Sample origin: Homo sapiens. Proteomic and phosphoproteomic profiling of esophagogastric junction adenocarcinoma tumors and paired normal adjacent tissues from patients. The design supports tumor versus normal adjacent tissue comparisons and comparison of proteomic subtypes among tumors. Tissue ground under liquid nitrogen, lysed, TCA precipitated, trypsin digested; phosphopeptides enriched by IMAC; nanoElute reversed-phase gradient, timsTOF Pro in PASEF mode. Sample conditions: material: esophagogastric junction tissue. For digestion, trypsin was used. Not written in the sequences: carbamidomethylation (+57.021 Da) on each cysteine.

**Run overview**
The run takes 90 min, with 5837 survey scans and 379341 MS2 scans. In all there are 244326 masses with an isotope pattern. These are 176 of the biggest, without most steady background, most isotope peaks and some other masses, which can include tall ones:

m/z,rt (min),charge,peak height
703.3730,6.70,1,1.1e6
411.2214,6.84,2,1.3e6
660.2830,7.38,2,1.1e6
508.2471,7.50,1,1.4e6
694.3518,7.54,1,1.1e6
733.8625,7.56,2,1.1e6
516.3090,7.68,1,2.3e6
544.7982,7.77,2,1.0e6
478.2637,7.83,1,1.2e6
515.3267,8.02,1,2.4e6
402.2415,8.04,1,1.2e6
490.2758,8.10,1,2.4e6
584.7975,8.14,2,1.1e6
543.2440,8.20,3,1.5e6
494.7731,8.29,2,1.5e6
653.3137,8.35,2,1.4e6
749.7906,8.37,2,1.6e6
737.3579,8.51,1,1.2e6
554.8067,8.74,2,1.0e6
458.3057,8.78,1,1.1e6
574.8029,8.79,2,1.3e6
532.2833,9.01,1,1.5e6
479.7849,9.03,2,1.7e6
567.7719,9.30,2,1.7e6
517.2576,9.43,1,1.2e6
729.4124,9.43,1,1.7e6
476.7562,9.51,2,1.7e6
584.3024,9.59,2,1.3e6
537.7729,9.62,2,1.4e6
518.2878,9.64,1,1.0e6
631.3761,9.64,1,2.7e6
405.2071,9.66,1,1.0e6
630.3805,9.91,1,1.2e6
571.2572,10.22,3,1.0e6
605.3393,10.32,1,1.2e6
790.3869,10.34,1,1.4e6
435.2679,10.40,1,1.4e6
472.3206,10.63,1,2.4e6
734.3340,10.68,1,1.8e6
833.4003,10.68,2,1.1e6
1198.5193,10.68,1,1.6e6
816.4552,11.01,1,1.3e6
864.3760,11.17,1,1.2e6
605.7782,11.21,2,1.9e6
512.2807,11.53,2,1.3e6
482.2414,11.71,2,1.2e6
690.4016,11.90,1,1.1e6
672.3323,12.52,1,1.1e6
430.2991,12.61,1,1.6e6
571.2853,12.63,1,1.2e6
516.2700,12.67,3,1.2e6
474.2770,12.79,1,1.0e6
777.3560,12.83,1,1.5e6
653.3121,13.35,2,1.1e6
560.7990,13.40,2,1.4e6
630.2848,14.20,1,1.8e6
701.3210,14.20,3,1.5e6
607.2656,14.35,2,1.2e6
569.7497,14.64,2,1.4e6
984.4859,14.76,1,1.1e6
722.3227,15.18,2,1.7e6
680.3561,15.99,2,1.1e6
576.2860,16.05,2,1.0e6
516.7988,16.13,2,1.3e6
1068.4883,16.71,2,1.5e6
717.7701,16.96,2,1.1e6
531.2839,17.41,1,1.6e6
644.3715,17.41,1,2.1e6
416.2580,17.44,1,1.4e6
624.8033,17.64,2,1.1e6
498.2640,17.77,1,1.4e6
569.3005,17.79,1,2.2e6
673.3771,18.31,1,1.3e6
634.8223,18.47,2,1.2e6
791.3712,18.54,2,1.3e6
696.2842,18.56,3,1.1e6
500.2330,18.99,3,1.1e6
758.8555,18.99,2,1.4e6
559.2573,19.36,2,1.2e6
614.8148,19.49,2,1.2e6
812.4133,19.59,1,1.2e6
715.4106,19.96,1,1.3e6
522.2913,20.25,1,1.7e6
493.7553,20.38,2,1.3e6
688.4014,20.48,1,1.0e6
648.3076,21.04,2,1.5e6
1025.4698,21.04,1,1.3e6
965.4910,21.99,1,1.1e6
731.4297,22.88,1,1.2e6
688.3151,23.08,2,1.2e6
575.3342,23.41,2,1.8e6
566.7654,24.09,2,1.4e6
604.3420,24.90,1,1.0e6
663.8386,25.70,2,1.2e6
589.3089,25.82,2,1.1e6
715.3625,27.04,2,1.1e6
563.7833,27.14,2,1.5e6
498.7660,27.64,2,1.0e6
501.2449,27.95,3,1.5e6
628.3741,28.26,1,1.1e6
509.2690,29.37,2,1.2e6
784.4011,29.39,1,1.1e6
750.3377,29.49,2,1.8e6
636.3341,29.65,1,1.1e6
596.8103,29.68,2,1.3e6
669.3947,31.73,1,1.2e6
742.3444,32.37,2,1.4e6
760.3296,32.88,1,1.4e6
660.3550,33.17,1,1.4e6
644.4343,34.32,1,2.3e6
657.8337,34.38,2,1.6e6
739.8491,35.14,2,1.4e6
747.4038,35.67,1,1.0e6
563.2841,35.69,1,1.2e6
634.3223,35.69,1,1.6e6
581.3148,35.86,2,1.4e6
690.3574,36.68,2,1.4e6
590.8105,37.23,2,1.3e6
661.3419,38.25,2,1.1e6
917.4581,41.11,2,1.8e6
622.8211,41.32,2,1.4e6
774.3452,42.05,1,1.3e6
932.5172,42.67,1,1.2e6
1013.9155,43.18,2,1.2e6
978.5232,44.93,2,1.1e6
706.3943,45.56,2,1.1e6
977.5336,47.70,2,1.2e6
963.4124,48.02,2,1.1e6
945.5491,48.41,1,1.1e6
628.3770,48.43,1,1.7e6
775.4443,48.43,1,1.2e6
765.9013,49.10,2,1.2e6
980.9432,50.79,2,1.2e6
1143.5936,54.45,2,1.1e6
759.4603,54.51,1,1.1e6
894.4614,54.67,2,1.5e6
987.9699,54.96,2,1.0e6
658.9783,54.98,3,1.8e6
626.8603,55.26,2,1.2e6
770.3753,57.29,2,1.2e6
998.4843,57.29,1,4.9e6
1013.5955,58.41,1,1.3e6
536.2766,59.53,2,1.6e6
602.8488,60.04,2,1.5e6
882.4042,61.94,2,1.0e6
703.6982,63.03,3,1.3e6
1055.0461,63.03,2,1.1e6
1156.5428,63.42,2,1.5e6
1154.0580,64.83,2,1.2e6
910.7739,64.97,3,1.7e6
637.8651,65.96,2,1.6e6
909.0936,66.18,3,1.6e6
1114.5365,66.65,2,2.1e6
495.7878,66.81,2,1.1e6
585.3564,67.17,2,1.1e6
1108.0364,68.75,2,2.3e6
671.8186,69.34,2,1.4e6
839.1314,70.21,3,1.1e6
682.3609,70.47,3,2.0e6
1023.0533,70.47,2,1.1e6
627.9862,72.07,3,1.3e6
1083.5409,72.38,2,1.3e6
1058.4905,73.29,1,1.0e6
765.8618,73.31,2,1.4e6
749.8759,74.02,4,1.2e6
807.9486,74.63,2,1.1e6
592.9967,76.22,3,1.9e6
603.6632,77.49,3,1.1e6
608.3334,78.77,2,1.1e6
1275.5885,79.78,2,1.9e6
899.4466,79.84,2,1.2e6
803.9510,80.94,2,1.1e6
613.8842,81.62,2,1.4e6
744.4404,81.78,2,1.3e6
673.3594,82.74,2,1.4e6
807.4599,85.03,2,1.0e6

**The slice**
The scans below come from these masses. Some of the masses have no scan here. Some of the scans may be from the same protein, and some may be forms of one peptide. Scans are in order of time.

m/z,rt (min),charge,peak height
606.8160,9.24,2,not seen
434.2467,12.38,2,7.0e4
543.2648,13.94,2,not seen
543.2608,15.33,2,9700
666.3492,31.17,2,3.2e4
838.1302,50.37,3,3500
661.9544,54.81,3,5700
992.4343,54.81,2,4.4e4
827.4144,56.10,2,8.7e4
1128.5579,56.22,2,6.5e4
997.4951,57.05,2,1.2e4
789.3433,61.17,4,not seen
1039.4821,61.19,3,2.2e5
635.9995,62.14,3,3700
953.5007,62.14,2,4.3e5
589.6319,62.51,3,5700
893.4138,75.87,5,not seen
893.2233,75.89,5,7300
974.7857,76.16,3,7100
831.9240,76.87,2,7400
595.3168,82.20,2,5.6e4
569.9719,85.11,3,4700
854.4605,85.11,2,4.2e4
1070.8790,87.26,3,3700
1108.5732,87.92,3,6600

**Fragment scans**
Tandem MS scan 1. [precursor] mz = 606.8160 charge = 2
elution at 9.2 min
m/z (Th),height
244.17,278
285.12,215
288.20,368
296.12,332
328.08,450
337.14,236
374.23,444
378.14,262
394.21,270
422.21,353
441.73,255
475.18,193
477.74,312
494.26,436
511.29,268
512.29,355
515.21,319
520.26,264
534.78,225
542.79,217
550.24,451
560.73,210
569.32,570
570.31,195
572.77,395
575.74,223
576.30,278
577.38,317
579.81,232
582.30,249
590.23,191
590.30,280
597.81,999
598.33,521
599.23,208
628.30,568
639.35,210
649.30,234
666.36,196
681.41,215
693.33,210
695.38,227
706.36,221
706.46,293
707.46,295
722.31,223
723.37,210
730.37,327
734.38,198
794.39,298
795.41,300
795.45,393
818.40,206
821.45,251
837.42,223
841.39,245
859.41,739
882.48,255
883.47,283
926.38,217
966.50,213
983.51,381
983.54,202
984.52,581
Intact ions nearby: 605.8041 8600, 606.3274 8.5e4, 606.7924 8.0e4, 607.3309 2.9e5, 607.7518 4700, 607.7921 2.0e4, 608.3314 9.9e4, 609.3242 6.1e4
What it could be:
- QTTSNLGHLNK	very high
Fragment annotation:
ion	m/z
y3	374.23
y4-NH3	494.26
y4	511.29
b5-NH3	515.21
y10++	542.79
precursor-H2O++	597.81
b6-NH3	628.30
y6	681.41
y7	795.45
y8	882.48
y9-NH3	966.50
y9	983.54

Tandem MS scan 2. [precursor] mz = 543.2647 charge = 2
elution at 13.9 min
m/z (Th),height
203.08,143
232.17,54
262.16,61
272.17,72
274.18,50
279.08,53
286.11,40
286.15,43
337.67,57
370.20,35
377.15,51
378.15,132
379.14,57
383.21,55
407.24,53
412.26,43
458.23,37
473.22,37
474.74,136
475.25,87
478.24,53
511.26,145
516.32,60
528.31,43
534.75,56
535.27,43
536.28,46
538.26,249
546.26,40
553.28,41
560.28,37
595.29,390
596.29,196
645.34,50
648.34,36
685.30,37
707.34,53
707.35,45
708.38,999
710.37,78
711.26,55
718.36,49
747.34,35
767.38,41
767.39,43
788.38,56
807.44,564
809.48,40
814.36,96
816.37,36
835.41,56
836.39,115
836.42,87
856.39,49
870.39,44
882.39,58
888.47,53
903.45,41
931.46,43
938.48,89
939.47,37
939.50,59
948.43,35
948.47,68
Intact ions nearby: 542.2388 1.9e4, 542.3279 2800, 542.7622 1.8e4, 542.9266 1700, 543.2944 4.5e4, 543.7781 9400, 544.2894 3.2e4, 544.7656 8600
What it could be:
- M[+15.9949]MVLGHEPR	high
Fragment annotation:
ion	m/z
b3	378.15
internal-VLGH	407.24
b4-H2O	473.22
precursor-CH4SO++	511.26
precursor-NH3++	534.75
y5	595.29
y6	708.38
y7	807.44
b7	814.36
y8	938.48

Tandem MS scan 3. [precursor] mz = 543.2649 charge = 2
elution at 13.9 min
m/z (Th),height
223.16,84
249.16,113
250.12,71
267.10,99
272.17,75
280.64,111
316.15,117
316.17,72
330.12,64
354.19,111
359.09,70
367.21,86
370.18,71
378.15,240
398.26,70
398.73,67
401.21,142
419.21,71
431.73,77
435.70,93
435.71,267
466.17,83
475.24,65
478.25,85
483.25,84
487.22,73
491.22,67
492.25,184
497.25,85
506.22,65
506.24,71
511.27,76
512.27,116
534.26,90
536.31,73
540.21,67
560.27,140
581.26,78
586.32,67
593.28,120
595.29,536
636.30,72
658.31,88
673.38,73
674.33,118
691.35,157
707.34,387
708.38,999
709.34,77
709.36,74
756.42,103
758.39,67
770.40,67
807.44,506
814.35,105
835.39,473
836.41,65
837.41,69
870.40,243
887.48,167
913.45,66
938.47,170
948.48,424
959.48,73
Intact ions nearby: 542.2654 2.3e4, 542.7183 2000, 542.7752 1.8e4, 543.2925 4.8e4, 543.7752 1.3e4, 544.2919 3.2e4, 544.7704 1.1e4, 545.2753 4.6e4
Same precursor as scan 2 and at about the same time. Recurring here: scan 2's b3, b7, y5, y6, y7 and y8.
What it could be:
- M[+15.9949]MVLGHEPR	high
Fragment annotation:
ion	m/z
y2	272.17
b3	378.15
y3	401.21
b4	491.22
precursor-H2O++	534.26
y5	595.29
y6-NH3	691.35
y6	708.38
y7	807.44
b7	814.35
y8	938.47

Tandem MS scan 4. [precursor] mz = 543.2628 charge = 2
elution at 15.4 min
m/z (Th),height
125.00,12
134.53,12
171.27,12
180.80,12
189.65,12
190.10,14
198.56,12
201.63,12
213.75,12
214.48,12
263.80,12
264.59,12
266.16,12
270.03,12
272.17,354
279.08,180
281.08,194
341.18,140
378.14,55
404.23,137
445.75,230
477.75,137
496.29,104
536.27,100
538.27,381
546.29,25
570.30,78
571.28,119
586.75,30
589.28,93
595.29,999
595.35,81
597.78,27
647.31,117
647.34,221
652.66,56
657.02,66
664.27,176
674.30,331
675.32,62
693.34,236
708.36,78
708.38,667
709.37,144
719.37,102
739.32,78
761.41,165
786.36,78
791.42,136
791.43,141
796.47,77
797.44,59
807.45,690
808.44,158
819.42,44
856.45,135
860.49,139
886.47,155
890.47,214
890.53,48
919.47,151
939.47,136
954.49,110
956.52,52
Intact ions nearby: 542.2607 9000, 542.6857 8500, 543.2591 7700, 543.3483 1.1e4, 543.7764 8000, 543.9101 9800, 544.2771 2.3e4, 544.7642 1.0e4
Same precursor as scan 2. A modification may sit on another residue here, which would move the fragments between the two sites. The peaks in common include scan 2's y5, y6 and y7.
What it could be:
- MM[+15.9949]VLGHEPR	very high
Fragment annotation:
ion	m/z
y2	272.17
b2	279.08
y7++	404.23
y8-CH4SO++	445.75
y8++	477.75
y4	538.27
y5	595.29
y6	708.38
y7	807.45
y8	954.49

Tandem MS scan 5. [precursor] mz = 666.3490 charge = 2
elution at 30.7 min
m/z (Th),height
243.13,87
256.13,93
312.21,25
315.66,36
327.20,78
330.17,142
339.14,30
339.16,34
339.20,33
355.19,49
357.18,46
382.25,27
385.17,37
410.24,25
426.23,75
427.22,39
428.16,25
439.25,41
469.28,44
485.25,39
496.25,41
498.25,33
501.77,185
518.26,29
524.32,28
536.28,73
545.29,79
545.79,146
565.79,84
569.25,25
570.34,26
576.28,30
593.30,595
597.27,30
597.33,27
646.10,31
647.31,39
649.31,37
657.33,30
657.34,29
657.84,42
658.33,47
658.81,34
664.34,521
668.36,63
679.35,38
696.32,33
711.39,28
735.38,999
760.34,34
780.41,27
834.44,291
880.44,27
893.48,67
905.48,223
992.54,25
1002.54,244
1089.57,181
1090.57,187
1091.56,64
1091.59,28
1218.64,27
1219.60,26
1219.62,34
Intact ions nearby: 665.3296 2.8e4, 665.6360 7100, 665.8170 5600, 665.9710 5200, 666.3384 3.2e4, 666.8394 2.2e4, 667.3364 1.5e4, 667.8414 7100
What it could be:
- IESPAVAAPAYSR	very high
Fragment annotation:
ion	m/z
b2	243.13
internal-SPA	256.13
b3	330.17
internal-PAVA	339.20
internal-SPAV	355.19
internal-ESPA	385.17
internal-PAVAA	410.24
b4	427.22
y4	496.25
b5	498.25
y10++	501.77
y11-H2O++	536.28
y11++	545.29
y5-NH3	576.28
y5	593.30
b6	597.33
y6-NH3	647.31
precursor-H2O++	657.34
precursor-NH3++	657.84
y6	664.34
b7	668.36
y7	735.38
y8	834.44
y9	905.48
y10	1002.54
y11	1089.57
y11 isotope	1090.57

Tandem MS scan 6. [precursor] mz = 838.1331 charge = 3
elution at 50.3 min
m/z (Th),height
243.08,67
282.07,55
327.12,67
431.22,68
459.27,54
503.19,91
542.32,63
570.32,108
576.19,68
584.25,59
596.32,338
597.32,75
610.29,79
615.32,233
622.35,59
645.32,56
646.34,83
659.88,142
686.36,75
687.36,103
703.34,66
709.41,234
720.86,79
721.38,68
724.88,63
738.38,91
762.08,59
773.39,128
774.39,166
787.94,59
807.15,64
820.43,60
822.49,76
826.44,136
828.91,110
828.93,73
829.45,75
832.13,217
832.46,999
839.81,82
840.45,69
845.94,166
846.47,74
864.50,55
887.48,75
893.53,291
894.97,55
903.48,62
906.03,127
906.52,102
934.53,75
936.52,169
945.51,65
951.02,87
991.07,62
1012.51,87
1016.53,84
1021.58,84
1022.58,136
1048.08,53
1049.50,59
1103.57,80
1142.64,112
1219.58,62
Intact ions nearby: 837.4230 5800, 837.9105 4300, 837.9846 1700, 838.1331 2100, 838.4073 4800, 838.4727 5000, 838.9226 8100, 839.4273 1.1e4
What it could be:
- QTTSNLGHLNKPSIQALIHGLNR	very high
Fragment annotation:
ion	m/z
y4	459.27
y5	596.32
b6	645.32
b12++	646.34
y12++	659.88
y6	709.41
y7	822.49
precursor-H2O+++	832.13
precursor-NH3+++	832.46
b16++	845.94
y8	893.53
y16++	906.03
y17++	934.53
y18++	991.07
y9	1021.58
y19++	1048.08
b10-NH3	1049.50

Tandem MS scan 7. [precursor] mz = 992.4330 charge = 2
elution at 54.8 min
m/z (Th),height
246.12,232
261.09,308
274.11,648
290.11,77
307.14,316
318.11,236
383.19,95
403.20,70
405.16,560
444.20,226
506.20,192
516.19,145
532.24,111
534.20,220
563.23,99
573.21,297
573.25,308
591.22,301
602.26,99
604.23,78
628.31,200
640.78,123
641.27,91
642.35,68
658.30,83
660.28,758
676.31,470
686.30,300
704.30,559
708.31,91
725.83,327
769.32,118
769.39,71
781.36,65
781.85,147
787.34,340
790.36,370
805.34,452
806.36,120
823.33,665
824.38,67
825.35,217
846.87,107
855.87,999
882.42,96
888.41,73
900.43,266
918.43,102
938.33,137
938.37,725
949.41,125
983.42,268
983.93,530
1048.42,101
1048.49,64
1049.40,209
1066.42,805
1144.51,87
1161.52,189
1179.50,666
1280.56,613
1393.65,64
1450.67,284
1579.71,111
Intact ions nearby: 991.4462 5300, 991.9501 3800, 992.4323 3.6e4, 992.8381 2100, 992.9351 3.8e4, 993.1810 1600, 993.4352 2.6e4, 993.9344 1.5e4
What it could be:
- SWMEGLTLQDYSEHCK	very high
Fragment annotation:
ion	m/z
a2	246.12
internal-ME	261.09
b2	274.11
y2-NH3	290.11
y2	307.14
internal-MEG	318.11
b3	405.16
y3	444.20
b4-H2O	516.19
b4	534.20
a5	563.23
b5-H2O	573.21
y4	573.25
b5	591.22
y10++	640.78
y5	660.28
a6	676.31
b6-H2O	686.30
b6	704.30
y12++	725.83
y13-H2O++	781.36
y13-NH3++	781.85
b7-H2O	787.34
y13++	790.36
b7	805.34
y6	823.33
y14-H2O++	846.87
y14++	855.87
b8-H2O	900.43
b8	918.43
y7	938.37
precursor-H2O++	983.42
precursor-NH3++	983.93
y8-H2O	1048.42
y8-NH3	1049.40
y8	1066.42
b10-NH3	1144.51
b10	1161.52
y9	1179.50
y10	1280.56
y11	1393.65
y12	1450.67
y13	1579.71

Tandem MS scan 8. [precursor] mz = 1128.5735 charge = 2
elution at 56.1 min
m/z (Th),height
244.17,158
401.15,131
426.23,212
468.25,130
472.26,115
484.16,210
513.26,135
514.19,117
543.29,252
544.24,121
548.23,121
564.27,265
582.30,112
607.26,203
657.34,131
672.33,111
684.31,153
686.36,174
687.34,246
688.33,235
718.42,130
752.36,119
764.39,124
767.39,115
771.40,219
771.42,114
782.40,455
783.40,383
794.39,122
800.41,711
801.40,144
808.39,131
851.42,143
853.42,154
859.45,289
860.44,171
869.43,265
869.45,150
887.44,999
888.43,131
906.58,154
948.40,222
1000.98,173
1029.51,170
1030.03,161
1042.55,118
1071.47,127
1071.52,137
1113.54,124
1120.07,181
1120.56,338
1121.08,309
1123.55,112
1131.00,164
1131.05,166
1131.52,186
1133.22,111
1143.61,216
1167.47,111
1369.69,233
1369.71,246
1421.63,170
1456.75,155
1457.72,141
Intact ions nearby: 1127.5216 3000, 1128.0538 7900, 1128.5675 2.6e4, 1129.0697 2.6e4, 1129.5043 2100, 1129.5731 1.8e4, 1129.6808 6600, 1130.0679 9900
What it could be:
- PTQVSSSLSPEGTLTVEAPMPK	very high
Fragment annotation:
ion	m/z
y2	244.17
b4	426.23
y4	472.26
b5	513.26
y5	543.29
b6-H2O	582.30
y6	672.33
b7	687.34
y7	771.40
b8-H2O	782.40
b8-NH3	783.40
b8	800.41
b9-H2O	869.43
b9	887.44
y20++	1029.51
y21-NH3++	1071.52
b11	1113.54
precursor-NH3++	1120.07
precursor-NH3++ isotope	1120.56
y11	1143.61
y13	1369.71
y14	1456.75

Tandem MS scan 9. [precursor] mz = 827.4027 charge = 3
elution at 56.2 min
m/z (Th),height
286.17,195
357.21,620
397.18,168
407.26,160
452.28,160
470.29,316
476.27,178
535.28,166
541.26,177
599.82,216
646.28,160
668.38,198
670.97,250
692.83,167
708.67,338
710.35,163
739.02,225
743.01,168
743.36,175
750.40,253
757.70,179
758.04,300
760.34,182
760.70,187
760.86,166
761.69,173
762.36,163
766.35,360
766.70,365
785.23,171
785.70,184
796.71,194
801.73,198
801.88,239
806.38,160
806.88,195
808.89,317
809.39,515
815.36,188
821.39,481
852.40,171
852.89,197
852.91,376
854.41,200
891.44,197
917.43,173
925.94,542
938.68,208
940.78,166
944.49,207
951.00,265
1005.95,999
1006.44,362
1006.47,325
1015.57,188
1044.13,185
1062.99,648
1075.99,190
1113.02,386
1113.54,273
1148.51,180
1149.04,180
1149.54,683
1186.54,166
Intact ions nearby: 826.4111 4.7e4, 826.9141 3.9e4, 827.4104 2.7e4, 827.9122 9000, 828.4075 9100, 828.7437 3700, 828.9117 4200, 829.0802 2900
What it could be:
- AIATLCFSPAHETHLFTASYDK	high
Fragment annotation:
ion	m/z
internal-IAT	286.17
b4	357.21
b5-H2O	452.28
b5	470.29
y9++	541.26
y14++	808.89
y14++ isotope	809.39
precursor-H2O+++	821.39
y15++	852.40
y16-NH3++	917.43
y16++	925.94
y8	944.49
y17++	1005.95
y19++	1113.02

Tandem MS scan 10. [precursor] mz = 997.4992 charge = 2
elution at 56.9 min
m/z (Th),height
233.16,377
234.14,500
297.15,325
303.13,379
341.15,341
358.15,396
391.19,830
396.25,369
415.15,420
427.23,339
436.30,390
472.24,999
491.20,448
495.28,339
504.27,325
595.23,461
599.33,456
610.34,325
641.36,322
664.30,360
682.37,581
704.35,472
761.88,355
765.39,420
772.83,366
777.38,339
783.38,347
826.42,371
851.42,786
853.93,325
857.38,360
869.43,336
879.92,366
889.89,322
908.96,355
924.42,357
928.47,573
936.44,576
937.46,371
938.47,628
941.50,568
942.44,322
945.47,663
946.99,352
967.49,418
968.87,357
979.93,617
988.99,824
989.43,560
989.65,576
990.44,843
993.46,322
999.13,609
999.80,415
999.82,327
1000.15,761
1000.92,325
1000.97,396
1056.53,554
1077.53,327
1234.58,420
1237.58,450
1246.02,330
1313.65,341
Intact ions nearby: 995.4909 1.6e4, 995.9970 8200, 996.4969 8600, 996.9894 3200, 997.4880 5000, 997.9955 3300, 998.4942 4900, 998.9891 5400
What it could be:
- LSGVDINTQQSFEALSER	low
Fragment annotation:
ion	m/z
y3	391.19
b5	472.24
y4	504.27
y6	704.35
y13++	761.88
b8-NH3	783.38
y7	851.42
b9	928.47
precursor-NH3++	988.99
b10	1056.53

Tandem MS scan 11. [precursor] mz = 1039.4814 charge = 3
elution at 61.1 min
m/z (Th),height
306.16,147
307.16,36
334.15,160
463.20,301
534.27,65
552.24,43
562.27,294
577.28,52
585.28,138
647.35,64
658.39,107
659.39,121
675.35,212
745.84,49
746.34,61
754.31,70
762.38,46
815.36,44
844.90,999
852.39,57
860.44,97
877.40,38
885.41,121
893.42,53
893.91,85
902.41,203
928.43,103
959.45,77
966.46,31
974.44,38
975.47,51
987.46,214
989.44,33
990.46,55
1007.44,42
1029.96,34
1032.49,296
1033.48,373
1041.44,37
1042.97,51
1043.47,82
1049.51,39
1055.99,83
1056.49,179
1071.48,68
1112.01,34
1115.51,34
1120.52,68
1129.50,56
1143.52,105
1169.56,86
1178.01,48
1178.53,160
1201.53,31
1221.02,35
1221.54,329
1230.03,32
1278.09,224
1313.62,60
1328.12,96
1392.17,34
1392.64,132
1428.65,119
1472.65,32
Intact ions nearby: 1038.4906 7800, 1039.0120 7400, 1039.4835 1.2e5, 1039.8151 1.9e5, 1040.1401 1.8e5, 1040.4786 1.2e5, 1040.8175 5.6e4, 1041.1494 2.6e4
What it could be:
- FWEVISDEHGIDPTGTYHGDSDLQLER	very high
Fragment annotation:
ion	m/z
a2	306.16
b2	334.15
b3	463.20
a4	534.27
b4	562.27
y10++	585.28
a5	647.35
y5	658.39
b5	675.35
y13++	745.84
y13++ isotope	746.34
b6	762.38
y15++	844.90
y7	860.44
b7	877.40
y24+++	885.41
y16-NH3++	893.91
y16++	902.41
y25+++	928.43
b17++	974.44
y8	975.47
y18++	987.46
y26+++	990.46
y9	1032.49
precursor-H2O+++	1033.48
b18++	1042.97
b18++ isotope	1043.47
y19++	1055.99
y19++ isotope	1056.49
b19++	1071.48
y20-NH3++	1112.01
a9	1115.51
y20++	1120.52
b9	1143.52
y10	1169.56
y21++	1178.01
b22-H2O++	1221.02
y22++	1221.54
b22++	1230.03
y23++	1278.09
b11	1313.62
y25++	1392.17
b12	1428.65
y13-H2O	1472.65

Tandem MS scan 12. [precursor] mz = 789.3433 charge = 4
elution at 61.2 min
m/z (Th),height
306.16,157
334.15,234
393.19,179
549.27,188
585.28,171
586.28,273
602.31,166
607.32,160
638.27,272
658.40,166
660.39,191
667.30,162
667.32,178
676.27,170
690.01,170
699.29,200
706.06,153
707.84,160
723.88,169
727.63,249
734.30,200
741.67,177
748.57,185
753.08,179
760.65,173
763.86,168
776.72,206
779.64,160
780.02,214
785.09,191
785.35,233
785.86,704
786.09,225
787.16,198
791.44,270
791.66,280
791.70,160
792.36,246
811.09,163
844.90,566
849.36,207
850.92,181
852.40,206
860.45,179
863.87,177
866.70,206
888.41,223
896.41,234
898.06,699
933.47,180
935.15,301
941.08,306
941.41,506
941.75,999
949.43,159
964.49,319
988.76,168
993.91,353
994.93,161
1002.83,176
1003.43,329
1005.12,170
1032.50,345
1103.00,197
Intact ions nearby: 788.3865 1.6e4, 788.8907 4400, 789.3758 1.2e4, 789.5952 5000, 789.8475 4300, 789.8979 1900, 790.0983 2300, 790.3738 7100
What it could be:
- FWEVISDEHGIDPTGTYHGDSDLQLER with a calcium ion in place of two protons (+37.947 Da); the site is not settled	low
Fragment annotation:
ion	m/z
a2	306.16
b2	334.15
y10++	585.28
y5	658.40
y25++++	706.06
precursor-NH3++++	785.09
precursor-NH3++++ isotope	785.35
y15++	844.90
y23+++	852.40
y7	860.45
y25+++	941.08
y9	1032.50

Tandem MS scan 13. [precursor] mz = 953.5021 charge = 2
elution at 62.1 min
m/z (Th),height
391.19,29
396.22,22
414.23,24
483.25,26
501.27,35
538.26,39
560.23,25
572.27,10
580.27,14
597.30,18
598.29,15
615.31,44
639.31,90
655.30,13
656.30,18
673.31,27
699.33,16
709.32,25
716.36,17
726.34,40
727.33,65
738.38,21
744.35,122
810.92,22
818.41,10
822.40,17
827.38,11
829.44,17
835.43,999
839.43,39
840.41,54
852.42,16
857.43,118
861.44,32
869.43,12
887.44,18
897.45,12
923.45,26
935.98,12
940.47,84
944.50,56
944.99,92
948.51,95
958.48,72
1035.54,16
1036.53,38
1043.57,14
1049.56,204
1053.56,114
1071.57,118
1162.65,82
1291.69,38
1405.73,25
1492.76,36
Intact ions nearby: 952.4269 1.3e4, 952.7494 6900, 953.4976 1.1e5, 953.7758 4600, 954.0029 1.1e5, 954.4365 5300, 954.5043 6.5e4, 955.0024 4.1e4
What it could be:
- LATQSNEITIPVTFESR	very high
Fragment annotation:
ion	m/z
y3	391.19
b4-H2O	396.22
b4	414.23
b5-H2O	483.25
b5	501.27
y4	538.26
b6-H2O	597.30
b6	615.31
y5	639.31
a7	716.36
b7-H2O	726.34
b7-NH3	727.33
y6	738.38
b7	744.35
y14++	810.92
y7-NH3	818.41
a8	829.44
y7	835.43
b8-H2O	839.43
b8-NH3	840.41
y15-H2O++	852.42
b8	857.43
y15++	861.44
b9-H2O	940.47
precursor-H2O++	944.50
precursor-NH3++	944.99
y8	948.51
b9	958.48
a10	1043.57
y9	1049.56
b10-H2O	1053.56
b10	1071.57
y10	1162.65
y11	1291.69
y12	1405.73
y13	1492.76

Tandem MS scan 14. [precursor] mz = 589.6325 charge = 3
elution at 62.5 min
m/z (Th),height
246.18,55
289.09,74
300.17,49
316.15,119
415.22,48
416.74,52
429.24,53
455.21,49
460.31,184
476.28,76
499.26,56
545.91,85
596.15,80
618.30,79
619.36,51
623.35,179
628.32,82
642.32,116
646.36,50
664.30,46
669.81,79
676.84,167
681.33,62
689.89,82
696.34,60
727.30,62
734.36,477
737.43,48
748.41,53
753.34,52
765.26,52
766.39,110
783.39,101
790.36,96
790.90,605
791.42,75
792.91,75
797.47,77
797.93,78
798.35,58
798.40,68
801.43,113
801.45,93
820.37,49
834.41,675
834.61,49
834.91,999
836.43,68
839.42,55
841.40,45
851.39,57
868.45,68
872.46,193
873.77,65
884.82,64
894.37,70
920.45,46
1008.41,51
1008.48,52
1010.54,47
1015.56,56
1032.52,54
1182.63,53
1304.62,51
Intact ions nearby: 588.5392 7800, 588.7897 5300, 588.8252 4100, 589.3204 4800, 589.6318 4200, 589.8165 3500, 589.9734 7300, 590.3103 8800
What it could be:
- VSLDVN[-17.0265]HFAPDELTVK	moderate
Fragment annotation:
ion	m/z
y2	246.18
internal-SLD	316.15
b4	415.22
internal-PDEL	455.21
y4	460.31
y11-H2O++	618.30
y12++	676.84
y13++	734.36
y14++	790.90
y7	801.43
y15++	834.41
y15++ isotope	834.91
y8	872.46

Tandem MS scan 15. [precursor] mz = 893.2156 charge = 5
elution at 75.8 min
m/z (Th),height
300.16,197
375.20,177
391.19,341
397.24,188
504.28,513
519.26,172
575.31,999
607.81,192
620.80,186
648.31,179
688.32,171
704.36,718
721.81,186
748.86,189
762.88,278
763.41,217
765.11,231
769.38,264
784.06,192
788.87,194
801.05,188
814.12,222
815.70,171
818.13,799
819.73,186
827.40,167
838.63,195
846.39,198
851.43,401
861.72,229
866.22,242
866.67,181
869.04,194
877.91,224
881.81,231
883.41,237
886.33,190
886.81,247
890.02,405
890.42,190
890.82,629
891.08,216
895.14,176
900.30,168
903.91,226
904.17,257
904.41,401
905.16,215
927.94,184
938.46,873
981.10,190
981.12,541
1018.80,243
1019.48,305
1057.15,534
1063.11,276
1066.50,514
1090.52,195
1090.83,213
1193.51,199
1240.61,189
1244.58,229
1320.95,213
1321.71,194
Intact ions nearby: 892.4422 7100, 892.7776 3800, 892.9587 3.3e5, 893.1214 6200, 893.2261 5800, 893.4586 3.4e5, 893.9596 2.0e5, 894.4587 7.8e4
What it could be:
- [-17.0265]-QTGRPEM[+15.9949]VVGWYHSHPGFGCWLSGVDINTQQSFEALSER	high
Fragment annotation:
ion	m/z
y3	391.19
y4	504.28
y5	575.31
b11++	620.80
y11++	648.31
y6	704.36
y7	851.43
b23+++	890.42
y8	938.46
y9	1066.50
y19++	1090.52

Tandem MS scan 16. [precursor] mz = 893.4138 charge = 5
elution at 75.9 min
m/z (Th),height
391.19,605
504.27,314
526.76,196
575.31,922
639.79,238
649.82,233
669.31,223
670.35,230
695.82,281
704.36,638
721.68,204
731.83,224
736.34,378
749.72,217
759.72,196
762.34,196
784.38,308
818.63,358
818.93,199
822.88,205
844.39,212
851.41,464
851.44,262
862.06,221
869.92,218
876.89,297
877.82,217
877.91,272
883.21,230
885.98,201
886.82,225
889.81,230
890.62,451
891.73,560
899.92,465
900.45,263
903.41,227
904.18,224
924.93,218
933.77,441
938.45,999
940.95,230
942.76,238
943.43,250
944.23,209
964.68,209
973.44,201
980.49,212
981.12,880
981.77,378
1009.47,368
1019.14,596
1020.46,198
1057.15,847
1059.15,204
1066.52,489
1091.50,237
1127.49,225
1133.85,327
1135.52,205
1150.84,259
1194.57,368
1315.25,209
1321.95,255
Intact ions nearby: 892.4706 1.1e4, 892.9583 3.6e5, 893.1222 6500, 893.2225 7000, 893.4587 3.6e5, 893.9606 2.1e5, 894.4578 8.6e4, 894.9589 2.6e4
Against scan 15, the neutral mass is about 0.99 Da heavier. The peaks in common include scan 15's y3, y4, y5, y6, y7, y8 and y9.
What it could be:
- QTGRPEMVVGWYHSHPGFGCWLSGVDINTQQSFEALSER	high
Fragment annotation:
ion	m/z
y3	391.19
y4	504.27
y5	575.31
y11-NH3++	639.79
y6	704.36
y7	851.41
precursor-H2O^5	889.81
y8	938.45
y17++	940.95
b25+++	942.76
b9-H2O	980.49
b26+++	981.12
y27+++	1020.46
y9	1066.52
y10	1194.57

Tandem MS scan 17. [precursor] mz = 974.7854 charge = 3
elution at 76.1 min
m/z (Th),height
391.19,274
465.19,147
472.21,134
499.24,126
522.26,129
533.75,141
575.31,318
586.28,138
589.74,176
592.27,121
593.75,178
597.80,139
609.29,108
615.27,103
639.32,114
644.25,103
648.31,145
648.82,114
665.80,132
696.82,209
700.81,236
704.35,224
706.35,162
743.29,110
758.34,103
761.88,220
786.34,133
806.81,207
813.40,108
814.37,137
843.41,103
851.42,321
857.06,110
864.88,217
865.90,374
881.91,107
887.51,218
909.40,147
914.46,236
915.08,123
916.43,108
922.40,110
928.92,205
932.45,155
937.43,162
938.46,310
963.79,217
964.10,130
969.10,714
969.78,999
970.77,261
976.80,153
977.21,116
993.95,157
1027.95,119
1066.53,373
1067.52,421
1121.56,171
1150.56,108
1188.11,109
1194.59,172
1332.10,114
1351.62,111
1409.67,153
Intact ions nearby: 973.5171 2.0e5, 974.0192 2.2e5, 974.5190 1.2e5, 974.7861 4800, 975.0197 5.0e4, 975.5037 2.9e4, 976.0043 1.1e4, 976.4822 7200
Relative to scan 16, this peptide measures about 1540.70 Da lighter. Recurring here: scan 16's y3, y5, y6, y7, y8, y9 and y10.
What it could be:
- SHPGFGCWLSGVDINTQQSFEALSER	very high
Fragment annotation:
ion	m/z
y3	391.19
b8++	465.19
internal-NTQQ	472.21
y9++	533.75
y5	575.31
b11++	593.75
y10++	597.80
y11-H2O++	639.32
y11++	648.31
y12-NH3++	696.82
b13++	700.81
y6	704.35
b7	743.29
y13++	761.88
b15++	814.37
y7	851.42
b16++	864.88
b17++	928.92
y17-NH3++	932.45
y8	938.46
precursor-NH3+++	969.10
b19-NH3++	1027.95
y9	1066.53
y10	1194.59
y12	1409.67

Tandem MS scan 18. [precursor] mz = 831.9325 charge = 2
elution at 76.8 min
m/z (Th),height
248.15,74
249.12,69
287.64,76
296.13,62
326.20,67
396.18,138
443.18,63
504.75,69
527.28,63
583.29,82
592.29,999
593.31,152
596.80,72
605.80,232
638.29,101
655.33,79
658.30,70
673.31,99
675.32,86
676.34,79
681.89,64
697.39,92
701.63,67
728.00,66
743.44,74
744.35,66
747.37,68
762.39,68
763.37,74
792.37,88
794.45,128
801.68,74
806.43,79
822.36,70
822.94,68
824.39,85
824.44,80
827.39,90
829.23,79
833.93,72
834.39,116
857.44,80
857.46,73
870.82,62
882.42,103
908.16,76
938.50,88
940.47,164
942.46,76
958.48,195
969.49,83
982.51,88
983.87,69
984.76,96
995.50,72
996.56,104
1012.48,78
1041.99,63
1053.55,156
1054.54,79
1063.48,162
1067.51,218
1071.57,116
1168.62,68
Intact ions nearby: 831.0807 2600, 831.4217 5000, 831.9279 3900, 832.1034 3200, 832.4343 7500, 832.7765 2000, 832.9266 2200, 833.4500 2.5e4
Against scan 13, this peptide measures about 243.14 Da lighter. Shared peaks include that scan's b7, b8, b9 and b10. Moved by the same mass: that scan's y7 to 592.29 (y5 here), y9 to 806.43 (y7 here).
What it could be:
- LATQSNEITIPVTFE	high
Fragment annotation:
ion	m/z
y3	396.18
y5	592.29
b7	744.35
y7	806.43
b8	857.44
b9-H2O	940.47
b9	958.48
b10-H2O	1053.55
b10-NH3	1054.54
b10	1071.57
b11	1168.62

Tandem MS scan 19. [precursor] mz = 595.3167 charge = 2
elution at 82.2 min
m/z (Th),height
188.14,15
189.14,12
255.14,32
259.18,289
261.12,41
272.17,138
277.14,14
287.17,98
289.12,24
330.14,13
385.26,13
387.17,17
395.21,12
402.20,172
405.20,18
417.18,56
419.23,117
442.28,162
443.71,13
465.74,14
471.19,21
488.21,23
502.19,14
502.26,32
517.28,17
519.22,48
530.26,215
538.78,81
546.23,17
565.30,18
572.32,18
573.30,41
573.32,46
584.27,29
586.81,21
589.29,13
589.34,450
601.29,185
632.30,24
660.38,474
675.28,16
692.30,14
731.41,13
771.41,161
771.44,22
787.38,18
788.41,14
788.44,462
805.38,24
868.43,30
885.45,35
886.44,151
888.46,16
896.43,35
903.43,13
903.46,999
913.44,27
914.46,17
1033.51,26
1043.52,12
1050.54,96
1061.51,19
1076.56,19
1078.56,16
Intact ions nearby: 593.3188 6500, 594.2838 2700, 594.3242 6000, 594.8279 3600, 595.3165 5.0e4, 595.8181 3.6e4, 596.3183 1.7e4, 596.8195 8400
What it could be:
- [+26.0157]-LFDQAFGLPR	high
Fragment annotation:
ion	m/z
y2-NH3	255.14
a2	259.18
y2	272.17
b2	287.17
y3	385.26
b3	402.20
y4	442.28
a4	502.26
b4	530.26
y5-NH3	572.32
a5	573.30
b5-NH3	584.27
precursor-NH3++	586.81
y5	589.34
b5	601.29
y6	660.38
y7-NH3	771.41
b7-H2O	787.38
y7	788.44
b7	805.38
y8-H2O	885.45
y8-NH3	886.44
y8	903.46
y9-NH3	1033.51
y9	1050.54

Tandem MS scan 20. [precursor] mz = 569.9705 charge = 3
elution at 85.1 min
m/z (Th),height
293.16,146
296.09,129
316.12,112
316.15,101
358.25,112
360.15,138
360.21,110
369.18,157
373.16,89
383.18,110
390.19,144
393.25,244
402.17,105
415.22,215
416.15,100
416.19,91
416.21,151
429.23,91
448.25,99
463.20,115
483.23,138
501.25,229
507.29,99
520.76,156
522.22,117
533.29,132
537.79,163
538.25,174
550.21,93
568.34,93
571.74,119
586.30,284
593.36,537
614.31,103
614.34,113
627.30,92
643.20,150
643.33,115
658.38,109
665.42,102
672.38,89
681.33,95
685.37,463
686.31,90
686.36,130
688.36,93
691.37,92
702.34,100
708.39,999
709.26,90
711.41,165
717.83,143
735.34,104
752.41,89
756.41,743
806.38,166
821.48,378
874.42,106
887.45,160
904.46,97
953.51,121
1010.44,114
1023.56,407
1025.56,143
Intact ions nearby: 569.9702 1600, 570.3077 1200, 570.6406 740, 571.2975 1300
What it could be:
- IVQCLAAMLDTVVFK	very high
Fragment annotation:
ion	m/z
y3	393.25
internal-DTVV	415.22
b4	501.25
y5	593.36
b6	685.37
y6-NH3	691.37
y6	708.39
b7	756.41
y7	821.48
b8	887.45
y9	1023.56

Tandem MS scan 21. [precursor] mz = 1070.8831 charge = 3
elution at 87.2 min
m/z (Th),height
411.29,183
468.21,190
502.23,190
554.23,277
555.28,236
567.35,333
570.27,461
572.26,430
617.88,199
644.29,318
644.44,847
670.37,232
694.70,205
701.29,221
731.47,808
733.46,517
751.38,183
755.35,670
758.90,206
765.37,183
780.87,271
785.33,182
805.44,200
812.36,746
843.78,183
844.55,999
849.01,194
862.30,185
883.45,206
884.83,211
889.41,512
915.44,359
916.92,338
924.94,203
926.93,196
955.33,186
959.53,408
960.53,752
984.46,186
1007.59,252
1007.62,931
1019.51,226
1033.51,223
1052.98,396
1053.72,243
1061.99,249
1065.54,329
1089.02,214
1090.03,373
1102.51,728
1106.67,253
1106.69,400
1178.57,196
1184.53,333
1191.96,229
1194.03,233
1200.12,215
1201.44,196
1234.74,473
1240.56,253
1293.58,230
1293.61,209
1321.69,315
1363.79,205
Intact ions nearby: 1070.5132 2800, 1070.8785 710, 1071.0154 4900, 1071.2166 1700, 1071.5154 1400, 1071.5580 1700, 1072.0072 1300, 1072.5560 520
What it could be:
- GGGMPGLGQGPPTDAPAVDTAEQVYISSLALLK	high
Fragment annotation:
ion	m/z
internal-PAVDTA	555.28
b7	570.27
y11++	617.88
y6	644.44
y7	731.47
b9	755.35
b10	812.36
y8	844.55
y18++	959.53
y9	1007.62
y10	1106.69
y23++	1200.12
y11	1234.74
b15	1293.58
y12	1363.79

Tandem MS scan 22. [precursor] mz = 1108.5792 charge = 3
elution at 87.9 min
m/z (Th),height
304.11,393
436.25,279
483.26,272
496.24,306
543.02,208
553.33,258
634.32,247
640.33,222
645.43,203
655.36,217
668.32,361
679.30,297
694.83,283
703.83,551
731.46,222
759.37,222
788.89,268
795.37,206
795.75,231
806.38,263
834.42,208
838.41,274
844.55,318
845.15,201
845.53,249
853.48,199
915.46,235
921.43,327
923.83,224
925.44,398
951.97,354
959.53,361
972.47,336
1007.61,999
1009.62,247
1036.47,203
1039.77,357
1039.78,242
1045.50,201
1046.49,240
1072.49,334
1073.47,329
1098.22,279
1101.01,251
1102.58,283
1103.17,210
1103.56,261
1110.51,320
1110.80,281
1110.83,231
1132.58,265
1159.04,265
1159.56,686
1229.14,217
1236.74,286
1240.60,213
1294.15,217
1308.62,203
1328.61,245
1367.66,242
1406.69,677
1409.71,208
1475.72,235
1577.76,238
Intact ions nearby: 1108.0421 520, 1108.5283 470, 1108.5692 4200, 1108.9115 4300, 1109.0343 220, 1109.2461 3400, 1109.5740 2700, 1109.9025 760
Against scan 21, this peptide measures about 113.09 Da heavier. Shared peaks include scan 21's y7, y8, y9 and y18++. Moved by the same mass: that scan's b10 to 925.44 (b11 here), b15 to 1406.69 (b16 here).
What it could be:
- LGGGMPGLGQGPPTDAPAVDTAEQVYISSLALLK	low
Fragment annotation:
ion	m/z
y7	731.46
y8	844.55
b11	925.44
y18++	959.53
y9	1007.61
precursor-H2O+++	1102.58
b16	1406.69

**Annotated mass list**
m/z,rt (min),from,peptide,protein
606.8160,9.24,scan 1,QTTSNLGHLNK,PSMD14
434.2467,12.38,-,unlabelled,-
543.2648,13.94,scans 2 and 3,M[+15.9949]MVLGHEPR,PSMD14
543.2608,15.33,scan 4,MM[+15.9949]VLGHEPR,PSMD14
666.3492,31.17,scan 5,IESPAVAAPAYSR,HSPB1
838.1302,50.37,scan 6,QTTSNLGHLNKPSIQALIHGLNR,PSMD14
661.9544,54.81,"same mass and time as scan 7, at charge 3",SWMEGLTLQDYSEHCK,PSMD14
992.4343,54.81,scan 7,SWMEGLTLQDYSEHCK,PSMD14
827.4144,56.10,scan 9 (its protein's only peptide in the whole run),AIATLCFSPAHETHLFTASYDK,LRWD1 (rests on one peptide)
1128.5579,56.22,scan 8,PTQVSSSLSPEGTLTVEAPMPK,HSPB1
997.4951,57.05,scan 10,LSGVDINTQQSFEALSER (uncertain),"PSMD14, if the peptide is right"
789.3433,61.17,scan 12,FWEVISDEHGIDPTGTYHGDSDLQLER with a calcium ion in place of two protons (+37.947 Da); the site is not settled (only a guess),"TUBB4B (or a close relative), if the peptide is right"
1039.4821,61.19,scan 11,FWEVISDEHGIDPTGTYHGDSDLQLER,TUBB4B (or a close relative)
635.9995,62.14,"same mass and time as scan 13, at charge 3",LATQSNEITIPVTFESR,HSPB1
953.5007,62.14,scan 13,LATQSNEITIPVTFESR,HSPB1
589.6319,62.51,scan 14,VSLDVN[-17.0265]HFAPDELTVK (uncertain),"HSPB1, if the peptide is right"
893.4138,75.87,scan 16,QTGRPEMVVGWYHSHPGFGCWLSGVDINTQQSFEALSER,PSMD14
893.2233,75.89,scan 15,[-17.0265]-QTGRPEM[+15.9949]VVGWYHSHPGFGCWLSGVDINTQQSFEALSER,PSMD14
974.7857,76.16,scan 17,SHPGFGCWLSGVDINTQQSFEALSER,PSMD14
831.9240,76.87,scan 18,LATQSNEITIPVTFE,HSPB1
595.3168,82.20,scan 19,[+26.0157]-LFDQAFGLPR,HSPB1
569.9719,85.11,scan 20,IVQCLAAMLDTVVFK,PSMD14
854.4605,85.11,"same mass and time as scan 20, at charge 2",IVQCLAAMLDTVVFK,PSMD14
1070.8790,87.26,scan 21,GGGMPGLGQGPPTDAPAVDTAEQVYISSLALLK,PSMD14
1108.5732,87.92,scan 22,LGGGMPGLGQGPPTDAPAVDTAEQVYISSLALLK (uncertain),"PSMD14, if the peptide is right"

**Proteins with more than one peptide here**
- Scans 1, 2, 3, 4, 6, 7, 15, 16, 17, 20 and 21: 8 peptides of 26S proteasome non-ATPase regulatory subunit 14 (PSMD14, O00487). These scans cover residues 8-40, 101-139, 167-198, 224-239 and 296-310 of its 310 residues. Scans 10 and 22 may belong here too.
- Scans 5, 8, 13, 18 and 19: 5 peptides of Heat shock protein beta-1 (HSPB1, P04792). These scans cover residues 28-37, 63-75 and 150-188 of its 205 residues. Scan 14 may belong here too.